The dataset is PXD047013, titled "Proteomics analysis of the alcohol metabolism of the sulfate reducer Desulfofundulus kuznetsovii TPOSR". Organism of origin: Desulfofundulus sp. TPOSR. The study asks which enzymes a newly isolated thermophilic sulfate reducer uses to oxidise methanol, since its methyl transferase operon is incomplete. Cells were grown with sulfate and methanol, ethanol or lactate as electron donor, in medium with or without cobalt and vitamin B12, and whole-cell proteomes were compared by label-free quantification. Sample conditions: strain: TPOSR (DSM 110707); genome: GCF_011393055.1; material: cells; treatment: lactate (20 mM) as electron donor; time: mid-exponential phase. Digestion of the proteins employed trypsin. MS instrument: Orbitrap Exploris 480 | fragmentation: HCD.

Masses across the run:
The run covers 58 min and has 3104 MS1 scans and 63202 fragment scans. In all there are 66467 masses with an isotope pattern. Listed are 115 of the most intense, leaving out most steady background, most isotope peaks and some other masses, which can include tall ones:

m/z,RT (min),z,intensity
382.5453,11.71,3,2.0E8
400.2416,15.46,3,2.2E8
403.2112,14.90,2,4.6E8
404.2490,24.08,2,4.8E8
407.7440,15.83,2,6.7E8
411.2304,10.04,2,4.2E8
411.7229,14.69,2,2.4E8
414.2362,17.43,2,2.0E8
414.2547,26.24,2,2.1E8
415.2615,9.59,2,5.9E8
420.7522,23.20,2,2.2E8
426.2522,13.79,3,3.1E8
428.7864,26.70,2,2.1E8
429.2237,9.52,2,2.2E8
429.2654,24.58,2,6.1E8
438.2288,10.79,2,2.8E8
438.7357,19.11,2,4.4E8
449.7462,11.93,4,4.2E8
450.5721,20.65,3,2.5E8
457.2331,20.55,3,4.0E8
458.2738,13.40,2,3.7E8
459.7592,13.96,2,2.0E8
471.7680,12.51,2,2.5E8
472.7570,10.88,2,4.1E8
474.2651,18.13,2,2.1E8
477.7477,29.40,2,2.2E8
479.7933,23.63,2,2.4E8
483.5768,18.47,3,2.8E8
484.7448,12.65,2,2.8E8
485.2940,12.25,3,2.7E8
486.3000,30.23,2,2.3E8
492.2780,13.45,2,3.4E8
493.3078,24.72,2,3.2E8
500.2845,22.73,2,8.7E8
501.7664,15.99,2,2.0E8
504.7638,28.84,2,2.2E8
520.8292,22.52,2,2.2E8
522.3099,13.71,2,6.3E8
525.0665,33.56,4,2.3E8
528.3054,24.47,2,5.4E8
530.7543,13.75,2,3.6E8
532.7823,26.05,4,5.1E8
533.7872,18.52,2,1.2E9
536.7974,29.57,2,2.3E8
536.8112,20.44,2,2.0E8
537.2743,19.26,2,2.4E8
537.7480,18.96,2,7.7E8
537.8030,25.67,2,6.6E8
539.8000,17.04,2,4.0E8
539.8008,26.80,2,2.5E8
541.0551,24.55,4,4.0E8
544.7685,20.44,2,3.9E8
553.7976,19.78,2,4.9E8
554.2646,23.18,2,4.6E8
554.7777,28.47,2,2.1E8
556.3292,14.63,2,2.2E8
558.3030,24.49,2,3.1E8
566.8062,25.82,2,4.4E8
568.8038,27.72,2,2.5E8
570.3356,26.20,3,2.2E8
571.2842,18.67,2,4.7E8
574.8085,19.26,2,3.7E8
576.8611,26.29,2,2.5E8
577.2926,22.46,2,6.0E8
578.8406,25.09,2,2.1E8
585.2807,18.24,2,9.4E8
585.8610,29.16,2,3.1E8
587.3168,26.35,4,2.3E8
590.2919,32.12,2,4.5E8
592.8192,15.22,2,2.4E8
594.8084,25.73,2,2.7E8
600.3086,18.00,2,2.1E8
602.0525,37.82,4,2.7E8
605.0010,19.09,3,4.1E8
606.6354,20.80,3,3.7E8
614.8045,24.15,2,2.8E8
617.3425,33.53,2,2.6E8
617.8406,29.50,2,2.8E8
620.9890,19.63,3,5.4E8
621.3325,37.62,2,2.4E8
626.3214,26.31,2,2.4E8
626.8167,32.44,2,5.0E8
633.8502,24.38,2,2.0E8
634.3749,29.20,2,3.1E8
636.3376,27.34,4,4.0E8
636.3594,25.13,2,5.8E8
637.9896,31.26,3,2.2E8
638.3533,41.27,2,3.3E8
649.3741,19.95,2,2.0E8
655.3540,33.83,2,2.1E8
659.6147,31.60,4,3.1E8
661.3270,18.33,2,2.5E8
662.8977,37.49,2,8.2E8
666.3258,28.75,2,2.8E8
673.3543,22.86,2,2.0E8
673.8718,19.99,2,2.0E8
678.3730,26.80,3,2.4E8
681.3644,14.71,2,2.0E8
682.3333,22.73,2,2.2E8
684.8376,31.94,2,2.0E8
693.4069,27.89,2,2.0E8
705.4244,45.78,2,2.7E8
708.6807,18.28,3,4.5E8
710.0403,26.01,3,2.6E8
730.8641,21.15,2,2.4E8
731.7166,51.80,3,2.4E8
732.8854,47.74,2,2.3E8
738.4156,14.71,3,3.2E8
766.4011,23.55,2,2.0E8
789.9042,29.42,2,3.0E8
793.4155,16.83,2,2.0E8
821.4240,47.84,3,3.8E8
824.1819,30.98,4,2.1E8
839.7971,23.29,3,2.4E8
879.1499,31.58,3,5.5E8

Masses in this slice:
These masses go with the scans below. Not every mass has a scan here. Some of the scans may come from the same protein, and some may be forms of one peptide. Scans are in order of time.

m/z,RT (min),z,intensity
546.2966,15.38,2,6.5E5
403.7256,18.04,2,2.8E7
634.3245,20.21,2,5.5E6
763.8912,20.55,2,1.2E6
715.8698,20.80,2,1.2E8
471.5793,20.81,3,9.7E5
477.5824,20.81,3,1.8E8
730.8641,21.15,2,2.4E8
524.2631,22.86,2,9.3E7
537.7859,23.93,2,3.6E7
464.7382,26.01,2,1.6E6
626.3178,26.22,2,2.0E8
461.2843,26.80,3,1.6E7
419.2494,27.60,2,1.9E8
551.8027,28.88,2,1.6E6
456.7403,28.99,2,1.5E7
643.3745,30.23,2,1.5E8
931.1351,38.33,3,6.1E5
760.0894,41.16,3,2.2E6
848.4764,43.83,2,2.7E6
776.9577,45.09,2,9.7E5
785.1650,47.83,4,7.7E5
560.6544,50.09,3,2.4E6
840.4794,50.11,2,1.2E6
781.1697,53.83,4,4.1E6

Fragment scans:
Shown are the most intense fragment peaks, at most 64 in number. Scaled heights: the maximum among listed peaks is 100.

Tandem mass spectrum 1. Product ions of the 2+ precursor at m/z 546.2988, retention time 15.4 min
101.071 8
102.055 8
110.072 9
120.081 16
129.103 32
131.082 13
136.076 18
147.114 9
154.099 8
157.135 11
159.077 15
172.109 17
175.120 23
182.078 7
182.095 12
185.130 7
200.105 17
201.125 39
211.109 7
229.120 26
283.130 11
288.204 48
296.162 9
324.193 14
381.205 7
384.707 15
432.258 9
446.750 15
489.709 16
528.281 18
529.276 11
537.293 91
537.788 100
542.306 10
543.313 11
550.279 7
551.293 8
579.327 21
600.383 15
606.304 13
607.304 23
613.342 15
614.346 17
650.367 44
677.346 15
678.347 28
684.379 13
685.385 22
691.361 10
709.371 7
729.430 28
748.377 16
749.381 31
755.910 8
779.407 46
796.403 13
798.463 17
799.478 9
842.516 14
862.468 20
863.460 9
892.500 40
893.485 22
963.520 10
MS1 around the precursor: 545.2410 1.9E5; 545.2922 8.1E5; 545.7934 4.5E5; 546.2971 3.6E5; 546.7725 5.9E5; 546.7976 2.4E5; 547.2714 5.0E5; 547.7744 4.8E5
Ion assignments:
101.071  a1
102.055  immonium E
120.081  immonium F
172.109  a2
175.120  y1
182.095  b2-H2O
200.105  b2
296.162  b3-NH3
381.205  y6-H2O++
432.258  y3
446.750  y7++
537.293  precursor-H2O++
537.788  precursor-NH3++
579.327  y4
650.367  y5
779.407  y6
892.500  y7
963.520  y8
Peptide candidates:
1. QAIEAFKER	almost certain

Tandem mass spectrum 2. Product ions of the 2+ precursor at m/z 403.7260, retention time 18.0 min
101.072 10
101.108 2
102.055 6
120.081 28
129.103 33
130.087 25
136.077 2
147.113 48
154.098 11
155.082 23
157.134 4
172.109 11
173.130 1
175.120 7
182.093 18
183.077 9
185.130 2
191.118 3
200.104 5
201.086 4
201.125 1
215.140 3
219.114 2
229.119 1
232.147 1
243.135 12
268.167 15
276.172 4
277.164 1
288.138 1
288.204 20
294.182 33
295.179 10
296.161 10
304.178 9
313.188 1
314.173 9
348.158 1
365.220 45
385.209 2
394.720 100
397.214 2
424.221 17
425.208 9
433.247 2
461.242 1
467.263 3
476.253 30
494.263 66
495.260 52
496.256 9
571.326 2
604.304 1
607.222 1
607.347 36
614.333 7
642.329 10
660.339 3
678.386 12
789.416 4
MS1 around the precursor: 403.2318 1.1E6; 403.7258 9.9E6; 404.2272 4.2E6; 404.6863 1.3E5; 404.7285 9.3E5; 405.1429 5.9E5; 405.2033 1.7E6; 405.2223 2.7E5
Against scan 1, this peptide measures about 285.15 Da lighter. Recurring here: scan 1's b2. Shifted by that mass: scan 1's y3 to 147.113 (y1 here), y4 to 294.182 (y2 here), y5 to 365.220 (y3 here), y6 to 494.263 (y4 here), y7 to 607.347 (y5 here).
Ion assignments:
101.072  a1
101.108  immonium K
102.055  immonium E
120.081  immonium F
129.103  y1-H2O
130.087  y1-NH3
147.113  y1
157.134  internal AI-CO
172.109  a2
182.093  b2-H2O
183.077  b2-NH3
185.130  internal AI
191.118  internal AF-CO
200.104  b2
201.086  internal EA
215.140  internal IE-CO
219.114  internal AF
243.135  internal IE
276.172  y2-H2O
294.182  y2
295.179  b3-H2O
296.161  b3-NH3
304.178  y5++
313.188  b3
314.173  internal AIE
348.158  internal EAF
365.220  y3
385.209  internal AIEA
394.720  precursor-H2O++
424.221  b4-H2O
425.208  b4-NH3
461.242  internal IEAF
476.253  y4-H2O
494.263  y4
495.260  b5-H2O
607.347  y5
642.329  b6-H2O
660.339  b6
678.386  y6
Peptide candidates:
1. QAIEAFK	almost certain

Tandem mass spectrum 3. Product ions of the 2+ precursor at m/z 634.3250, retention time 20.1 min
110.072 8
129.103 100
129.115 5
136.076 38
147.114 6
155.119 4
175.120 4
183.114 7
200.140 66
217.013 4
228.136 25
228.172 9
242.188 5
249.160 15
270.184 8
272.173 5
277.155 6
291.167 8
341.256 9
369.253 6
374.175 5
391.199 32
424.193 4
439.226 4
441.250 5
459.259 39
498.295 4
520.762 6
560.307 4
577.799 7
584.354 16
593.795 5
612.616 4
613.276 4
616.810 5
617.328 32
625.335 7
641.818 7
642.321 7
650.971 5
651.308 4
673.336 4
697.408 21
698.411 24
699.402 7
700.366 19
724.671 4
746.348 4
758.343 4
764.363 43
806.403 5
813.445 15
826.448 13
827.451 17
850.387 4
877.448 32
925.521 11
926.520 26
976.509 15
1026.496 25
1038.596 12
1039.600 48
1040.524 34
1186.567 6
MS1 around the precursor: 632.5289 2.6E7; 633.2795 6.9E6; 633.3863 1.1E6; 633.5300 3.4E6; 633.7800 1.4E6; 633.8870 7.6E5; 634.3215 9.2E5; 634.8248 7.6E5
Ion assignments:
129.103  y1-H2O
136.076  immonium Y
147.114  y1
200.140  a2
228.136  b2
249.160  internal LY-CO
277.155  internal LY
291.167  y3
374.175  b3-NH3
391.199  b3
424.193  internal YIM(+15.99)
439.226  y9++
441.250  y5-H2O
459.259  y5
520.762  y10++
560.307  y6
617.328  y7
700.366  y8-CH4SO
746.348  y8-H2O
764.363  y8
813.445  y9-CH4SO
877.448  y9
976.509  y10-CH4SO
Peptide candidates:
1. NLYIM(+15.99)GTPASGK	almost certain

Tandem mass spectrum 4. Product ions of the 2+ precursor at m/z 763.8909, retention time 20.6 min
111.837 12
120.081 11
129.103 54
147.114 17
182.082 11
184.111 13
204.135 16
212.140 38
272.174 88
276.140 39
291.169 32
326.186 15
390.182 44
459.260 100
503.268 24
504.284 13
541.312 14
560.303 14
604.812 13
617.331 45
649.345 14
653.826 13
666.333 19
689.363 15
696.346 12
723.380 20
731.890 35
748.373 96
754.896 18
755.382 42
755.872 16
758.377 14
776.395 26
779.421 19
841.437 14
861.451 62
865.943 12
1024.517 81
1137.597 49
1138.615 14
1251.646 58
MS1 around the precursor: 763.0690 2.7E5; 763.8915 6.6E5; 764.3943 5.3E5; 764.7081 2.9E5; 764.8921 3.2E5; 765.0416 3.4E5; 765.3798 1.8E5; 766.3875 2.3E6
Relative to scan 3, this peptide measures about 259.13 Da heavier. The peaks in common include scan 3's y1, y3, y5, y6 and y7.
Ion assignments:
129.103  y1-H2O
147.114  y1
204.135  y2
212.140  b2-CH4SO
276.140  b2
291.169  y3
326.186  b3-CH4SO
390.182  b3
459.260  y5
503.268  b4
504.284  internal NLYI
560.303  y6
617.331  y7
653.826  b12-NH3++
666.333  b5
731.890  precursor-CH4SO++
748.373  y8
754.896  precursor-H2O++
755.382  precursor-NH3++
779.421  b6
861.451  y9
1024.517  y10
1137.597  y11
1251.646  y12
Peptide candidates:
1. M(+15.99)KNLYIMGTPASGK	almost certain

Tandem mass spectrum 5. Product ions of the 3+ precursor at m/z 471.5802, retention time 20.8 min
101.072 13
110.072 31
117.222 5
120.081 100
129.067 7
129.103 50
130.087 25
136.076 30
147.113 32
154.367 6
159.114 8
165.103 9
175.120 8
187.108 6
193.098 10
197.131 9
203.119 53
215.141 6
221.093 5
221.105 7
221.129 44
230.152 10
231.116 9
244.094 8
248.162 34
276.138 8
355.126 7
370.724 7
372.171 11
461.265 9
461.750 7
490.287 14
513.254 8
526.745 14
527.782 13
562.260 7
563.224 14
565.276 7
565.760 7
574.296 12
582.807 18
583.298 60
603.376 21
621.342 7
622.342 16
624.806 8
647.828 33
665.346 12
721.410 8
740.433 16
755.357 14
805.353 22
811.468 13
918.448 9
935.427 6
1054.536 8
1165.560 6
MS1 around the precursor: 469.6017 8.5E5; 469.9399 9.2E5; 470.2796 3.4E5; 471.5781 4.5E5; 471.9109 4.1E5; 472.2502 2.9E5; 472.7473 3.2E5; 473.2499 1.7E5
Ion assignments:
101.072  immonium Q
110.072  immonium H
120.081  immonium F
129.103  y1-H2O
130.087  y1-NH3
147.113  y1
197.131  internal IT-H2O
203.119  a2
215.141  internal IT
230.152  y2-H2O
231.116  b2
244.094  internal QD
248.162  y2
276.138  internal FQ
370.724  y6++
461.265  y8-H2O++
461.750  y8-NH3++
490.287  y4
526.745  b9++
527.782  y9++
582.807  y10-H2O++
583.298  y10-NH3++
603.376  y5
624.806  b11-H2O++
665.346  y11++
740.433  y6
811.468  y7
1165.560  b10
Peptide candidates:
1. T(-18.01)FQDQAHLEITK	highly likely

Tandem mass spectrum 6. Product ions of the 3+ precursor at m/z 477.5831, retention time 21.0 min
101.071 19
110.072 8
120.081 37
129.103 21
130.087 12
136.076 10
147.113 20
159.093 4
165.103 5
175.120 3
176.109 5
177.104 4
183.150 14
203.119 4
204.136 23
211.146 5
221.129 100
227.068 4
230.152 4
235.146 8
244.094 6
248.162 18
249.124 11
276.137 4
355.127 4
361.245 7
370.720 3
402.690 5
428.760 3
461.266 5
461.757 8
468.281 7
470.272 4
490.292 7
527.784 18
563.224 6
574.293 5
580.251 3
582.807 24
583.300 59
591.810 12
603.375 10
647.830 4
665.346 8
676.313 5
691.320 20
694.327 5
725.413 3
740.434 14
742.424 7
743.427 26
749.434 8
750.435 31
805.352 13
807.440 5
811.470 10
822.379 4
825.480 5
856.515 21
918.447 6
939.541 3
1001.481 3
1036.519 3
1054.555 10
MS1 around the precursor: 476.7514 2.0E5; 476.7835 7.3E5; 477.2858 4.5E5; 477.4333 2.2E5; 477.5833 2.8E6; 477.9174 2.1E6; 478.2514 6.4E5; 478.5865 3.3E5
Compared with scan 5, the neutral mass is about 18.01 Da heavier. Shared peaks include scan 5's y2, y4, y5, y6, y6++, y7, y9++ and y11++. Moved by the same mass: that scan's b2 to 249.124.
Ion assignments:
101.071  immonium Q
110.072  immonium H
120.081  immonium F
129.103  y1-H2O
130.087  y1-NH3
147.113  y1
221.129  a2
230.152  y2-H2O
244.094  internal QD
248.162  y2
249.124  b2
276.137  internal FQ
361.245  y3
370.720  y6++
461.266  y8-H2O++
461.757  y8-NH3++
470.272  y8++
490.292  y4
527.784  y9++
582.807  y10-H2O++
583.300  y10-NH3++
591.810  y10++
603.375  y5
665.346  y11++
740.434  y6
811.470  y7
939.541  y8
1054.555  y9
Peptide candidates:
1. TFQDQAHLEITK	almost certain

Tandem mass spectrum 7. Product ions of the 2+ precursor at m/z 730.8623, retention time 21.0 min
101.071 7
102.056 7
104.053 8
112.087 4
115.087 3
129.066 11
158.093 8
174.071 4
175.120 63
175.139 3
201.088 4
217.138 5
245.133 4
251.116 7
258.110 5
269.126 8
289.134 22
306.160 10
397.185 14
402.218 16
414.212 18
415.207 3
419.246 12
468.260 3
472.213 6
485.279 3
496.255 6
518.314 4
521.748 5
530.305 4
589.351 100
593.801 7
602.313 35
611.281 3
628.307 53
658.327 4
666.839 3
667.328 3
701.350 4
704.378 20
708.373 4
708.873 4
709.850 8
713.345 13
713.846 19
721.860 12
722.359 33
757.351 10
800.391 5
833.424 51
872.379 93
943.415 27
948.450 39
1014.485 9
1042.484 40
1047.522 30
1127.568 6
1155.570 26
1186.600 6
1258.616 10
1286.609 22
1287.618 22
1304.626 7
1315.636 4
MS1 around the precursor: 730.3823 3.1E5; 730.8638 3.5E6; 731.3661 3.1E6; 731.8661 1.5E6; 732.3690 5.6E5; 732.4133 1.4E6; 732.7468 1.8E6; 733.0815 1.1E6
Ion assignments: none made
Peptide candidates: not identified

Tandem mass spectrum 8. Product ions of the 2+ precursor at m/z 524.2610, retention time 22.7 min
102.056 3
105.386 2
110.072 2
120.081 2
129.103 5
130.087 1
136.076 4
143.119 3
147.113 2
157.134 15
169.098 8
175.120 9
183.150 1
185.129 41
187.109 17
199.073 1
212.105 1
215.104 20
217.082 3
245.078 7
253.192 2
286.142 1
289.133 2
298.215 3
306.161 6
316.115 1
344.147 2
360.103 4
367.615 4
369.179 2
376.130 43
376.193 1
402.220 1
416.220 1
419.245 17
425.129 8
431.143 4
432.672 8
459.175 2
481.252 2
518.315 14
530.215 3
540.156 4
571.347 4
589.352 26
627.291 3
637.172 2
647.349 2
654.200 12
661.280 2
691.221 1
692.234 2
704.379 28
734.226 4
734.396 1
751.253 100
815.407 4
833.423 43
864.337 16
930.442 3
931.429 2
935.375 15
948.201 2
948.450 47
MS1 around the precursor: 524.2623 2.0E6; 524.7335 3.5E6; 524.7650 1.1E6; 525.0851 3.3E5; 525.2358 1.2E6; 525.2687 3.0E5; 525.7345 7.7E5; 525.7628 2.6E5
Ion assignments: none made
Peptide candidates: unidentified

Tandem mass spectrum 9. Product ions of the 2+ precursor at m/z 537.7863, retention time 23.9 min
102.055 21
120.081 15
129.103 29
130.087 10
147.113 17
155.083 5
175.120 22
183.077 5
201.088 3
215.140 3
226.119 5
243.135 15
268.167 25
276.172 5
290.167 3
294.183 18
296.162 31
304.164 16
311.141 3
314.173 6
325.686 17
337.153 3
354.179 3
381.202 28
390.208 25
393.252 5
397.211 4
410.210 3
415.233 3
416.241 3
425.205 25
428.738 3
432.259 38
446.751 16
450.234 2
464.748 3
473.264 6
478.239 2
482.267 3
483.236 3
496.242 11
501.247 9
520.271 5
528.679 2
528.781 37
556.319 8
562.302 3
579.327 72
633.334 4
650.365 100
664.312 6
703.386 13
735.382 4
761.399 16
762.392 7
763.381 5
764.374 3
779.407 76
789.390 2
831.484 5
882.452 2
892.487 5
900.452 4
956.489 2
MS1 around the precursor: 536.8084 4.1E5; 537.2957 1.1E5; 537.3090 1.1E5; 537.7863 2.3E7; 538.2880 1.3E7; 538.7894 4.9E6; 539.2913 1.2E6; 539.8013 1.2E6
Against scan 1, the neutral mass is about 17.03 Da lighter. Recurring here: that scan's y1, y3, y4, y5, y6, y7 and y7++. Moved by the same mass: scan 1's b2 to 183.077.
Ion assignments:
102.055  immonium E
120.081  immonium F
155.083  a2
175.120  y1
183.077  b2
201.088  internal EA
215.140  internal IE-CO
243.135  internal IE
268.167  a3
276.172  internal FK
290.167  y4++
296.162  b3
304.164  y2
314.173  internal AIE
325.686  y5++
381.202  y6-H2O++
390.208  y6++
397.211  a4
415.233  y3-NH3
425.205  b4
432.259  y3
446.751  y7++
473.264  y8-H2O++
482.267  y8++
496.242  b5
528.781  precursor-H2O++
562.302  y4-NH3
579.327  y4
633.334  y5-NH3
650.365  y5
761.399  y6-H2O
779.407  y6
892.487  y7
900.452  b8
Peptide candidates:
1. (-17.03)-QAIEAFKER	almost certain

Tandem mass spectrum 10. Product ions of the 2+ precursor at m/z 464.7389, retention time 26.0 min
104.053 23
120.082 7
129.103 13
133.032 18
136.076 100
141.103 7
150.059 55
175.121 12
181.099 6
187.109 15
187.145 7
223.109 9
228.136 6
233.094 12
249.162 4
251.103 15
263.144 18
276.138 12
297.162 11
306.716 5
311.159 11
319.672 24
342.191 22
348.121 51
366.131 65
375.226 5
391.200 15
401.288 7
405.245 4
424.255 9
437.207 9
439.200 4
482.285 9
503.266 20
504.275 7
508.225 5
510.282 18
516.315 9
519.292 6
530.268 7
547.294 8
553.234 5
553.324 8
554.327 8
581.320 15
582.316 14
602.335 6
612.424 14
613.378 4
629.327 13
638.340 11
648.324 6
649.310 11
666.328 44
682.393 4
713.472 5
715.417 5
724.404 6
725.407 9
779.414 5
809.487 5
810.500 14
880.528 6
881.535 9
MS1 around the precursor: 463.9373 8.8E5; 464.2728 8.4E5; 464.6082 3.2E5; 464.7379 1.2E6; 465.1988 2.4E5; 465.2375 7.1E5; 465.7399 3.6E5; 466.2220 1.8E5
Against scan 4, the neutral mass is about 598.30 Da lighter. Shared peaks include scan 4's b2, b4, b5 and b6. Moved by the same mass: that scan's y9 to 263.144 (y2 here).
Ion assignments:
104.053  immonium M
136.076  immonium Y
150.059  y1
263.144  y2
276.138  b2
391.200  internal NLY
503.266  b4
519.292  internal KNLY
602.335  b5-CH4SO
648.324  b5-H2O
649.310  b5-NH3
666.328  b5
715.417  b6-CH4SO
779.414  b6
Peptide candidates:
1. M(+15.99)KNLYIM	highly likely

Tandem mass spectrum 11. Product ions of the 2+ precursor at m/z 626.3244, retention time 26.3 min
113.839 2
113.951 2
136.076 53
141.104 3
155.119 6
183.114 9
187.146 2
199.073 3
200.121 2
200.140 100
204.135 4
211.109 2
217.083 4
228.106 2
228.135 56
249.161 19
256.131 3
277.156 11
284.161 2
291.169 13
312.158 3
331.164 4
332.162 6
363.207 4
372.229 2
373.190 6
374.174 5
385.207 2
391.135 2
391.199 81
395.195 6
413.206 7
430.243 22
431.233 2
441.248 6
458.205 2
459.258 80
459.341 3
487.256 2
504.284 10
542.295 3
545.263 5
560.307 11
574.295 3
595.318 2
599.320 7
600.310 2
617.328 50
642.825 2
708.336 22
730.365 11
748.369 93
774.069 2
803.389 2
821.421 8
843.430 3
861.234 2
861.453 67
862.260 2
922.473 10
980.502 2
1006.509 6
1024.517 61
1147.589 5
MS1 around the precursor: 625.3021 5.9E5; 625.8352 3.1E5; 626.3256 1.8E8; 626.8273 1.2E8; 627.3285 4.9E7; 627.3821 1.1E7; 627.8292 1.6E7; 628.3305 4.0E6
Compared with scan 3, the neutral mass is about 16.00 Da lighter. Shared peaks include scan 3's b2, b3, y3, y5, y6 and y7. Shifted by that mass, divided by the ion's charge: scan 3's y8 to 748.369, y9 to 861.453, y9++ to 431.233.
Ion assignments:
136.076  immonium Y
200.140  a2
204.135  y2
211.109  b2-NH3
228.135  b2
249.161  internal LY-CO
256.131  internal GTP
277.156  internal LY
291.169  y3
363.207  a3
373.190  b3-H2O
374.174  b3-NH3
391.199  b3
431.233  y9++
441.248  y5-H2O
459.258  y5
487.256  b4-NH3
504.284  b4
542.295  y6-H2O
560.307  y6
599.320  y7-H2O
617.328  y7
730.365  y8-H2O
748.369  y8
861.453  y9
1006.509  y10-H2O
1024.517  y10
Peptide candidates:
1. NLYIMGTPASGK	almost certain
Probable co-eluting peptide: ESLTIYDPASR, charge 2, m/z 626.32; its peaks: b2 217.083, y4 430.243, y6 708.336, y7 821.421, y8 922.473

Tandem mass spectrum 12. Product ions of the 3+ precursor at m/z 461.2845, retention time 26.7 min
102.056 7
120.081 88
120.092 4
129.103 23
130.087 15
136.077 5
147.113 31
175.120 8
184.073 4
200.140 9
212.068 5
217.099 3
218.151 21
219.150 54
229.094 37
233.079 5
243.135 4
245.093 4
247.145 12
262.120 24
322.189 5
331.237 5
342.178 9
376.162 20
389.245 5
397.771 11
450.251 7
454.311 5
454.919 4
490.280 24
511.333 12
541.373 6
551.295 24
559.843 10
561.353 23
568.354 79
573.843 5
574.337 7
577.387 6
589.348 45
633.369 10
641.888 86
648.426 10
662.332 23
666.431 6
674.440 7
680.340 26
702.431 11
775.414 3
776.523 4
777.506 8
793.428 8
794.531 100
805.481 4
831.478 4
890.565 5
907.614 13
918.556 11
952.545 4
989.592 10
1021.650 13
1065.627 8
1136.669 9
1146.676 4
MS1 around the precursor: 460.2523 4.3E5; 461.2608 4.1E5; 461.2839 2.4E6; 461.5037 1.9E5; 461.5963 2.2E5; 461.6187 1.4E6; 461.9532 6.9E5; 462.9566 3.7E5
Ion assignments:
120.081  immonium F
129.103  y1-H2O
130.087  y1-NH3
147.113  y1
200.140  y2-H2O
218.151  y2
219.150  a2
229.094  internal NN
247.145  b2
262.120  internal FN
331.237  y3
342.178  internal NNI
376.162  internal FNN
397.771  y7++
454.311  y8++
511.333  y9++
541.373  y5
559.843  y10-NH3++
568.354  y10++
573.843  b10-H2O++
574.337  b10-NH3++
577.387  internal PRPLL
633.369  y11-NH3++
641.888  y11++
648.426  internal PRPLLA
777.506  y7-NH3
794.531  y7
907.614  y8
1021.650  y9
1146.676  b10-H2O
Peptide candidates:
1. VFNNIPRPLLAK	almost certain

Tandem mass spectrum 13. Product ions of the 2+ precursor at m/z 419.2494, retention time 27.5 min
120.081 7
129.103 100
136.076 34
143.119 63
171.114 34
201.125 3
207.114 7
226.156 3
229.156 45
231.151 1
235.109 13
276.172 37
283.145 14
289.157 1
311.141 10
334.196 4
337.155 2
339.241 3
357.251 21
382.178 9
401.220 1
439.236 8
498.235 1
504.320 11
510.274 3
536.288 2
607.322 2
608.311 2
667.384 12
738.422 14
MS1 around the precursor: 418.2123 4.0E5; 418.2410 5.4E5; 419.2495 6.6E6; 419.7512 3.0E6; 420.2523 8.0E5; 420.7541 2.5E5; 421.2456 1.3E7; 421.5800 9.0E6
Ion assignments:
120.081  immonium F
136.076  immonium Y
143.119  a2
171.114  b2
207.114  internal AY-CO
226.156  internal KP
229.156  y2
235.109  internal AY
276.172  internal FK
283.145  internal YF-CO
311.141  internal YF
334.196  y5++
339.241  y3-H2O
357.251  y3
382.178  internal AYF
439.236  internal YFK
504.320  y4
510.274  internal AYFK
536.288  internal YFKP
667.384  y5
738.422  y6
Peptide candidates:
1. VAYFKPI	almost certain

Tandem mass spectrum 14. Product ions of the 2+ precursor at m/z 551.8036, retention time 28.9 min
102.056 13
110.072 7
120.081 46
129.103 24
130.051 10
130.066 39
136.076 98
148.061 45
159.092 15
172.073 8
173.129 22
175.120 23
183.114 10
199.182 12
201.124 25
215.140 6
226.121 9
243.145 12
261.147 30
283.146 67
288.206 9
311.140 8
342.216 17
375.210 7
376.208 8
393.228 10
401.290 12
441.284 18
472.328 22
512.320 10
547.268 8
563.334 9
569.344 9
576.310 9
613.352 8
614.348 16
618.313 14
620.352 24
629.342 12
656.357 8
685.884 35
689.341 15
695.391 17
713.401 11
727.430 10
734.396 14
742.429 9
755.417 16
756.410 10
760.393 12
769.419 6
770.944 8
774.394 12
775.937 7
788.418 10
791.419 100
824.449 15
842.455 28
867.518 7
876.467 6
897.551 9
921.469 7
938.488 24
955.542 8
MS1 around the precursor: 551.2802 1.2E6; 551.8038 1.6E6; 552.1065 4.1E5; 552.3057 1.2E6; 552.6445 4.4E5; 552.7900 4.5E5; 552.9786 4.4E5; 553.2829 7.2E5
Ion assignments:
102.056  immonium E
130.051  y1-H2O
148.061  y1
159.092  immonium W
226.121  b2-NH3
243.145  b2
261.147  y2
342.216  b3
441.284  b4
512.320  b5
569.344  b6
727.430  a7
755.417  b7
824.449  b8-H2O
842.455  b8
955.542  b9
Peptide candidates:
1. NKVVAGWSLE	almost certain

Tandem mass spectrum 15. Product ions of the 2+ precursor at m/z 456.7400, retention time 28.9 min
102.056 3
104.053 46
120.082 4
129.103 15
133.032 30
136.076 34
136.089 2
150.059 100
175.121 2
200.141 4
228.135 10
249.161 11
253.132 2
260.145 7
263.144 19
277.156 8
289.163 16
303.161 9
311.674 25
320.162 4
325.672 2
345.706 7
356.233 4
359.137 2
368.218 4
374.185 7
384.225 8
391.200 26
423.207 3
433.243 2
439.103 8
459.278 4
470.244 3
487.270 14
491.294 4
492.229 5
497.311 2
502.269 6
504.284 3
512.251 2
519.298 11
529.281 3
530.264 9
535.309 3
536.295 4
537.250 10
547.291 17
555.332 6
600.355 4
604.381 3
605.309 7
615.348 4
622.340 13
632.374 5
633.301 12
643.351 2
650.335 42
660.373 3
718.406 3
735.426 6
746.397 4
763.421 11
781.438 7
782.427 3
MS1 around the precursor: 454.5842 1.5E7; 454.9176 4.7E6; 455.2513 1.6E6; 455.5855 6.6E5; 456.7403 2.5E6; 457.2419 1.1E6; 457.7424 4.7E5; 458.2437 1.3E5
Against scan 10, this peptide measures about 16.00 Da lighter. Shared peaks include that scan's y1 and y2. Shifted by that mass: that scan's b2 to 260.145, b4 to 487.270, b5 to 650.335, b6 to 763.421.
Ion assignments:
104.053  immonium M
136.076  immonium Y
150.059  y1
200.141  internal NL-CO
228.135  internal NL
249.161  internal LY-CO
260.145  b2
263.144  y2
277.156  internal LY
325.672  b5++
356.233  internal KNL
374.185  b3
391.200  internal NLY
459.278  a4
470.244  b4-NH3
487.270  b4
504.284  internal NLYI
519.298  internal KNLY
622.340  a5
650.335  b5
735.426  a6
746.397  b6-NH3
763.421  b6
781.438  y6
Peptide candidates:
1. MKNLYIM	almost certain

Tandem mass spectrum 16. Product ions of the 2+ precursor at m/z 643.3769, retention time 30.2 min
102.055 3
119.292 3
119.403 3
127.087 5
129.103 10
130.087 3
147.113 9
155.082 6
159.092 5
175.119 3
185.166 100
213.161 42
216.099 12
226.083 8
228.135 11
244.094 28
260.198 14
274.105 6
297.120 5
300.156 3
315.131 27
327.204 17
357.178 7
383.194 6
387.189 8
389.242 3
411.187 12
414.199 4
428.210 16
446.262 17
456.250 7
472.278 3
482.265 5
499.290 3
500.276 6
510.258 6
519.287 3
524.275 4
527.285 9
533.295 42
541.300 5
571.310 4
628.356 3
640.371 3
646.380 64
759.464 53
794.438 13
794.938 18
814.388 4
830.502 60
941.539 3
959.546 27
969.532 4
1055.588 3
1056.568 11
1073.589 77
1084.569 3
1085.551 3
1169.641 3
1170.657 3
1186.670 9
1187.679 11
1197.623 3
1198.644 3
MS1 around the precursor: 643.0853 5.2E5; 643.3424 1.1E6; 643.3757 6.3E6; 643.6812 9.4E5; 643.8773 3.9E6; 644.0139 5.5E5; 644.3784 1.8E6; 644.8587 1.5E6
Ion assignments:
102.055  immonium E
129.103  y1-H2O
130.087  y1-NH3
147.113  y1
185.166  a2
213.161  b2
216.099  internal NE-CO
226.083  internal NE-H2O
228.135  internal LN
244.094  internal NE
260.198  y2
274.105  internal SGE
297.120  internal NEA-H2O
300.156  internal GEL
315.131  internal NEA
327.204  b3
357.178  internal LNE
387.189  internal LSGE
389.242  y3
446.262  y4
456.250  b4
499.290  a5
510.258  b5-NH3
527.285  b5
533.295  y5
640.371  b6
646.380  y6
759.464  y7
830.502  y8
941.539  y9-H2O
959.546  y9
1055.588  y10-H2O
1056.568  y10-NH3
1073.589  y10
1169.641  y11-NH3
1186.670  y11
1187.679  y11 isotope
Peptide candidates:
1. VLNEAILSGELK	almost certain

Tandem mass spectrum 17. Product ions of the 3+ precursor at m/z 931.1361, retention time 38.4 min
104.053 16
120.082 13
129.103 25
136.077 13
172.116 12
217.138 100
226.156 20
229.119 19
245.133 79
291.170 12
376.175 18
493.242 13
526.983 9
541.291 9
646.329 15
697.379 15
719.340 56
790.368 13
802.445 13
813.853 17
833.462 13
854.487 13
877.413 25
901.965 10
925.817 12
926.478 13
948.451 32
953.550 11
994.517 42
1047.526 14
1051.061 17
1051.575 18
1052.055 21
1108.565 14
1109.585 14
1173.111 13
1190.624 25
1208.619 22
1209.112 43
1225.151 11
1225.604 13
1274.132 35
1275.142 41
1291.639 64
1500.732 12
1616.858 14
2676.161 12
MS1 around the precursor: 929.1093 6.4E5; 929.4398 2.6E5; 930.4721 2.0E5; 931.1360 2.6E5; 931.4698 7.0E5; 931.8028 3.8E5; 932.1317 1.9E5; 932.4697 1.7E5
Ion assignments:
104.053  immonium M
120.082  immonium F
129.103  y1-H2O
217.138  a2
226.156  internal PK
229.119  internal DL
245.133  b2
291.170  y3
376.175  b3
493.242  y5
646.329  y13++
719.340  y7
790.368  y8
877.413  y9
948.451  y10
994.517  y20++
1047.526  y11
1051.061  y21++
1108.565  y22++
1173.111  y23++
1208.619  y24++
1209.112  y24++ isotope
1274.132  y25++
1291.639  y13
1500.732  b14
Peptide candidates:
1. MLMAEDLGVDTPKVPFVASAPEAMSGK	almost certain

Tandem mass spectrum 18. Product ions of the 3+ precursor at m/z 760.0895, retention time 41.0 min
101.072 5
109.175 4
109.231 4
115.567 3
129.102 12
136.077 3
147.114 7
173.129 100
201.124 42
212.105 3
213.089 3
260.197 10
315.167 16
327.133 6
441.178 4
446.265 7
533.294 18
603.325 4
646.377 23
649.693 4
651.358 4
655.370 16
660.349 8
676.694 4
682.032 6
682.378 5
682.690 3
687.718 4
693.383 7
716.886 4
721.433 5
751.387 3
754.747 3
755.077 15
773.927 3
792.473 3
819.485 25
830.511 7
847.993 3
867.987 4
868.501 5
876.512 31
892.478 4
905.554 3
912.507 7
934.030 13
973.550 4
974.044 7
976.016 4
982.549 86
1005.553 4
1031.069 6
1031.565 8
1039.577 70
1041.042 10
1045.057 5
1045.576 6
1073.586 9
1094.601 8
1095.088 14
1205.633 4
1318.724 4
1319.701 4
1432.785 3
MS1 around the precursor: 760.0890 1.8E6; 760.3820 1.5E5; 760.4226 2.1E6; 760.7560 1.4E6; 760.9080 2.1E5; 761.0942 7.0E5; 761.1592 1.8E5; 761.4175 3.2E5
Against scan 16, the neutral mass is about 992.51 Da heavier. Recurring here: that scan's y1, y2, y4, y5, y6, y8 and y10. Moved by the same mass: that scan's b3 to 1319.701 (b12 here).
Ion assignments:
129.102  y1-H2O
147.114  y1
173.129  a2
201.124  b2
212.105  internal NP
213.089  internal PD
260.197  y2
315.167  b3
327.133  internal NPD
441.178  internal NPDN
446.265  y4
533.294  y5
603.325  b11++
646.377  y6
651.358  b12-H2O++
655.370  y18+++
660.349  b12++
693.383  y19+++
721.433  y13++
751.387  b14-H2O++
819.485  y15++
830.511  y8
867.987  y16-NH3++
876.512  y16++
934.030  y17++
973.550  y18-H2O++
974.044  y18-NH3++
982.549  y18++
1031.069  y19-NH3++
1031.565  y19-NH3++ isotope
1039.577  y19++
1073.586  y10
1319.701  b12
Peptide candidates:
1. TVNPDNPVRVLNEAILSGELK	almost certain

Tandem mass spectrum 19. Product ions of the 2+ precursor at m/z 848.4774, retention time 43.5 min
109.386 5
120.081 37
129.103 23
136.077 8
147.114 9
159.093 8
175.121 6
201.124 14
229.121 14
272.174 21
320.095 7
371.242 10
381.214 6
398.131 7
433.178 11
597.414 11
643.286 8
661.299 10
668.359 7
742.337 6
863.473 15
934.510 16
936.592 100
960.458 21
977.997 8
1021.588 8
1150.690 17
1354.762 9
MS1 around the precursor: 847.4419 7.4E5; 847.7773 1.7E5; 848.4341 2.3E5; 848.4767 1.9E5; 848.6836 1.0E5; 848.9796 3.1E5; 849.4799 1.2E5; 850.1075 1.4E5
Ion assignments:
175.121  y1
201.124  a2
229.121  b2
272.174  y2
320.095  internal GM(+15.99)D
371.242  y3
381.214  b4-H2O
433.178  internal LGM(+15.99)D
597.414  y5
643.286  b6-H2O
661.299  b6
742.337  b7-H2O
936.592  y8
1150.690  y10
1354.762  y12
Peptide candidates:
1. EVLGM(+15.99)DVPLELIVPR	almost certain

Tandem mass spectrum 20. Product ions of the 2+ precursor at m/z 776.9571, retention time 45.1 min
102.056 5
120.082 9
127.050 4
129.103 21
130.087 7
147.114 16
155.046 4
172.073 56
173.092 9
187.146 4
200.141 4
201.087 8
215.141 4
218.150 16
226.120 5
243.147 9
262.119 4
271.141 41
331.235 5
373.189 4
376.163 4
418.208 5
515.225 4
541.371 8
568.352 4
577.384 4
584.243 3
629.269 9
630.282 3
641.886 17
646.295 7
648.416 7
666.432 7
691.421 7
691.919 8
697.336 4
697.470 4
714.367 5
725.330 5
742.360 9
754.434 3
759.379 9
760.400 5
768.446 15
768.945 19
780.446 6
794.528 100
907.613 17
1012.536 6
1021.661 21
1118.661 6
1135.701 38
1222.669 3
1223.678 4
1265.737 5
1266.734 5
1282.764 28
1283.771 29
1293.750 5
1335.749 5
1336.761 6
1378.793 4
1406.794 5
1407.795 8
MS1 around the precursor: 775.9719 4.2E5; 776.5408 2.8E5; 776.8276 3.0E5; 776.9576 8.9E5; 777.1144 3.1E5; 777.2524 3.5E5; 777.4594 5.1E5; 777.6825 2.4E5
Against scan 12, the neutral mass is about 171.07 Da heavier. The peaks in common include that scan's y2, y3, y5, y7, y8, y9, y10++ and y11++. Shifted by that mass: scan 12's b2 to 418.208 (b4 here).
Ion assignments:
120.082  immonium F
129.103  y1-H2O
130.087  y1-NH3
147.114  y1
155.046  b2-NH3
172.073  b2
200.141  y2-H2O
218.150  y2
243.147  a3
262.119  internal FN
271.141  b3
331.235  y3
376.163  internal FNN
418.208  b4
515.225  b5-NH3
541.371  y5
568.352  y10++
577.384  internal PRPLL
629.269  b6-NH3
641.886  y11++
646.295  b6
648.416  internal PRPLLA
691.421  y12++
691.919  y12++ isotope
697.470  y6
742.360  b7-NH3
759.379  b7
768.446  precursor-NH3++
768.945  precursor-NH3++ isotope
794.528  y7
907.613  y8
1012.536  b9
1021.661  y9
1118.661  y10-NH3
1135.701  y10
1222.669  b11
1223.678  b11 isotope
1265.737  y11-NH3
1266.734  y11-NH3 isotope
1282.764  y11
1283.771  y11 isotope
1335.749  b12
1336.761  b12 isotope
1378.793  a13
1406.794  b13
1407.795  b13 isotope
Peptide candidates:
1. GNVFNNIPRPLLAK	almost certain

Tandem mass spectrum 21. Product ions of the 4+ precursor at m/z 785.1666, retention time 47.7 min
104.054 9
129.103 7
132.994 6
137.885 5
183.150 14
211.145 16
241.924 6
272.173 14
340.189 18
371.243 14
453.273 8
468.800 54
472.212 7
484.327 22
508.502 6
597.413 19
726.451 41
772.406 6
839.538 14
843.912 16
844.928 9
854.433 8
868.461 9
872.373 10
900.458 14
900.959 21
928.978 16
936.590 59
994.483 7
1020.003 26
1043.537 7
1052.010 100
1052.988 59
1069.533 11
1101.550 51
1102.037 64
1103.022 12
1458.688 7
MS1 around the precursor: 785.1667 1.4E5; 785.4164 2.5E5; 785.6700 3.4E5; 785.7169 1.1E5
Ion assignments:
104.054  immonium M
183.150  internal PL-CO
211.145  internal PL
272.173  y2
340.189  internal PLE
371.243  y3
453.273  internal PLEL
468.800  y8++
472.212  b9++
484.327  y4
597.413  y5
726.451  y6
839.538  y7
843.912  b15++
872.373  b8
900.458  b16++
900.959  b16++ isotope
928.978  b17++
936.590  y8
994.483  b18++
1052.010  b19++
1101.550  b20++
1458.688  b13
Peptide candidates:
1. GAERVDDD(+14.02)AVLM(+15.99)REVLGMDVPLELIVPR	less likely
2. GAERVD(+14.02)DDAVLM(+15.99)REVLGMDVPLELIVPR	less likely
3. GAERVDD(+14.02)DAVLM(+15.99)REVLGMDVPLELIVPR	less likely
4. GAE(+14.02)RVDDDAVLM(+15.99)REVLGMDVPLELIVPR	less likely

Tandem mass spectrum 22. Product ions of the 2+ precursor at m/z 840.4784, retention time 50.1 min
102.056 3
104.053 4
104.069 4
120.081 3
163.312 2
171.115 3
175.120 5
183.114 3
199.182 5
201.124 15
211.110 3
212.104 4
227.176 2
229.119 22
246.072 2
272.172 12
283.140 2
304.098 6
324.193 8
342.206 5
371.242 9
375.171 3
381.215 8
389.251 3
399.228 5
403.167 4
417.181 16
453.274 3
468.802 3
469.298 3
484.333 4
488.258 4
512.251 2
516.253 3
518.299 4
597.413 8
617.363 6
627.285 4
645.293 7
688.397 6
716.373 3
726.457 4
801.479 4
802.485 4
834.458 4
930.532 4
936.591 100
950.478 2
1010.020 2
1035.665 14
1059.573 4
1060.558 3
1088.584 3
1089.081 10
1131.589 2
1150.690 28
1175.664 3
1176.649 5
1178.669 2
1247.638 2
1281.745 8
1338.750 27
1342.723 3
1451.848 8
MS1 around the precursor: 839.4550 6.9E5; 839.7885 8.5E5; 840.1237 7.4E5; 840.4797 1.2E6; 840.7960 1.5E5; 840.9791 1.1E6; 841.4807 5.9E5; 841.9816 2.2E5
Against scan 19, this peptide measures about 16.00 Da lighter. Recurring here: that scan's b2, y1, y2, y3, y5, y8 and y10. Moved by the same mass: scan 19's b6 to 645.293, y12 to 1338.750.
Ion assignments:
102.056  a1
104.053  immonium M
171.115  internal LG
175.120  y1
201.124  a2
211.110  b2-H2O
229.119  b2
272.172  y2
304.098  internal GMD
324.193  b3-H2O
342.206  b3
371.242  y3
381.215  b4-H2O
399.228  b4
403.167  internal GMDV
417.181  internal LGMD
453.274  internal PLEL
468.802  y8++
484.333  y4
512.251  b5-H2O
597.413  y5
627.285  b6-H2O
645.293  b6
726.457  y6
936.591  y8
1035.665  y9
1150.690  y10
1281.745  y11
1338.750  y12
1451.848  y13
Peptide candidates:
1. EVLGMDVPLELIVPR	almost certain
Probable co-eluting peptide: LLDPPLHEFLPNAEELAVEITR, charge 3, m/z 839.46; its peaks: b2 227.176, y3 389.251, y4 518.299, y5 617.363, y8 930.532, y9 1059.573

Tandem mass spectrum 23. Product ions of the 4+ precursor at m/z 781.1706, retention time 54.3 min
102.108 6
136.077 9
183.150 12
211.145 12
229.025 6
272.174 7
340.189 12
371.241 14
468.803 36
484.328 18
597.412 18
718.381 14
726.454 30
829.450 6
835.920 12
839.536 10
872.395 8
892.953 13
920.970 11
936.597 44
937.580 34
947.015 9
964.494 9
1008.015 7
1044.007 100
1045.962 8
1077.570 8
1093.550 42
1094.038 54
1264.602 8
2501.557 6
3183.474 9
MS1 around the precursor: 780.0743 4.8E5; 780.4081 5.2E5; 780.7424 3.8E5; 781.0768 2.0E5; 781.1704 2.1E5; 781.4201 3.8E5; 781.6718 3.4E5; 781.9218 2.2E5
Ion assignments:
183.150  internal PL-CO
211.145  internal PL
272.174  y2
340.189  internal PLE
371.241  y3
468.803  y8++
484.328  y4
597.412  y5
726.454  y6
835.920  b15++
839.536  y7
920.970  b17++
936.597  y8
1044.007  b19++
1093.550  b20++
Peptide candidates:
1. GAERVDDD(+14.02)AVLMREVLGMDVPLELIVPR	less likely
2. GAERVD(+14.02)DDAVLMREVLGMDVPLELIVPR	less likely
3. GAERVDD(+14.02)DAVLMREVLGMDVPLELIVPR	less likely

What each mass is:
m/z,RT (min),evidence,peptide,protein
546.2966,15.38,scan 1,QAIEAFKER,Carbon monoxide dehydrogenase (A0A1M6DNC7)
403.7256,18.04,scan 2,QAIEAFK,Carbon monoxide dehydrogenase (A0A1M6DNC7)
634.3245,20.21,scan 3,NLYIM(+15.99)GTPASGK,DRTGG domain-containing protein (A0A1M6EMC6)
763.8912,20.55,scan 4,M(+15.99)KNLYIMGTPASGK,DRTGG domain-containing protein (A0A1M6EMC6)
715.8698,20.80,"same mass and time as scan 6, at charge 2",TFQDQAHLEITK,Carbon monoxide dehydrogenase (A0A1M6DNC7)
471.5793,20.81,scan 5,T(-18.01)FQDQAHLEITK,Carbon monoxide dehydrogenase (A0A1M6DNC7)
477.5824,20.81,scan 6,TFQDQAHLEITK,Carbon monoxide dehydrogenase (A0A1M6DNC7)
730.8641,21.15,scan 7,unassigned,-
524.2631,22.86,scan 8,unassigned,-
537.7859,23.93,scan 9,(-17.03)-QAIEAFKER,Carbon monoxide dehydrogenase (A0A1M6DNC7)
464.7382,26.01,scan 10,M(+15.99)KNLYIM,DRTGG domain-containing protein (A0A1M6EMC6)
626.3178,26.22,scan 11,NLYIMGTPASGK,DRTGG domain-containing protein (A0A1M6EMC6)
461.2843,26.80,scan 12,VFNNIPRPLLAK,DRTGG domain-containing protein (A0A1M6EMC6)
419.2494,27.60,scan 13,VAYFKPI,DRTGG domain-containing protein (A0A1M6EMC6)
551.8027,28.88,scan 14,NKVVAGWSLE,Carbon monoxide dehydrogenase (A0A1M6DNC7)
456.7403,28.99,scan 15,MKNLYIM,DRTGG domain-containing protein (A0A1M6EMC6)
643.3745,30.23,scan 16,VLNEAILSGELK,Carbon monoxide dehydrogenase (A0A1M6DNC7)
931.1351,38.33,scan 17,MLMAEDLGVDTPKVPFVASAPEAMSGK,Carbon monoxide dehydrogenase (A0A1M6DNC7)
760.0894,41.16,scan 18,TVNPDNPVRVLNEAILSGELK,Carbon monoxide dehydrogenase (A0A1M6DNC7)
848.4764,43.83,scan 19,EVLGM(+15.99)DVPLELIVPR,DRTGG domain-containing protein (A0A1M6EMC6)
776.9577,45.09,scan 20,GNVFNNIPRPLLAK,DRTGG domain-containing protein (A0A1M6EMC6)
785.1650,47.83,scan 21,GAERVDDD(+14.02)AVLM(+15.99)REVLGMDVPLELIVPR (only a guess),"DRTGG domain-containing protein (A0A1M6EMC6), if the peptide is right"
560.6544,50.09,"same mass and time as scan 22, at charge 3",EVLGMDVPLELIVPR,DRTGG domain-containing protein (A0A1M6EMC6)
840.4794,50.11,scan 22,EVLGMDVPLELIVPR,DRTGG domain-containing protein (A0A1M6EMC6)
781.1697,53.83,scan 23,GAERVDDD(+14.02)AVLMREVLGMDVPLELIVPR (only a guess),"DRTGG domain-containing protein (A0A1M6EMC6), if the peptide is right"

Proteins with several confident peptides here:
- Scans 1, 2, 5, 6, 9, 14, 16, 17 and 18: 7 peptides of Carbon monoxide dehydrogenase (SAMN02745219_00981, A0A1M6DNC7, Desulfofundulus thermosubterraneus). These scans cover residues 404-412, 424-433, 441-461, 474-485 and 560-586 of its 673 residues.
- Scans 3, 4, 10, 11, 12, 13, 15, 19, 20 and 22: 7 peptides of DRTGG domain-containing protein (SAMN02745219_01242, A0A1M6EMC6, Desulfofundulus thermosubterraneus). These scans cover residues 1-14, 32-38, 57-71 and 164-177 of its 349 residues. Scans 21 and 23 may belong here too.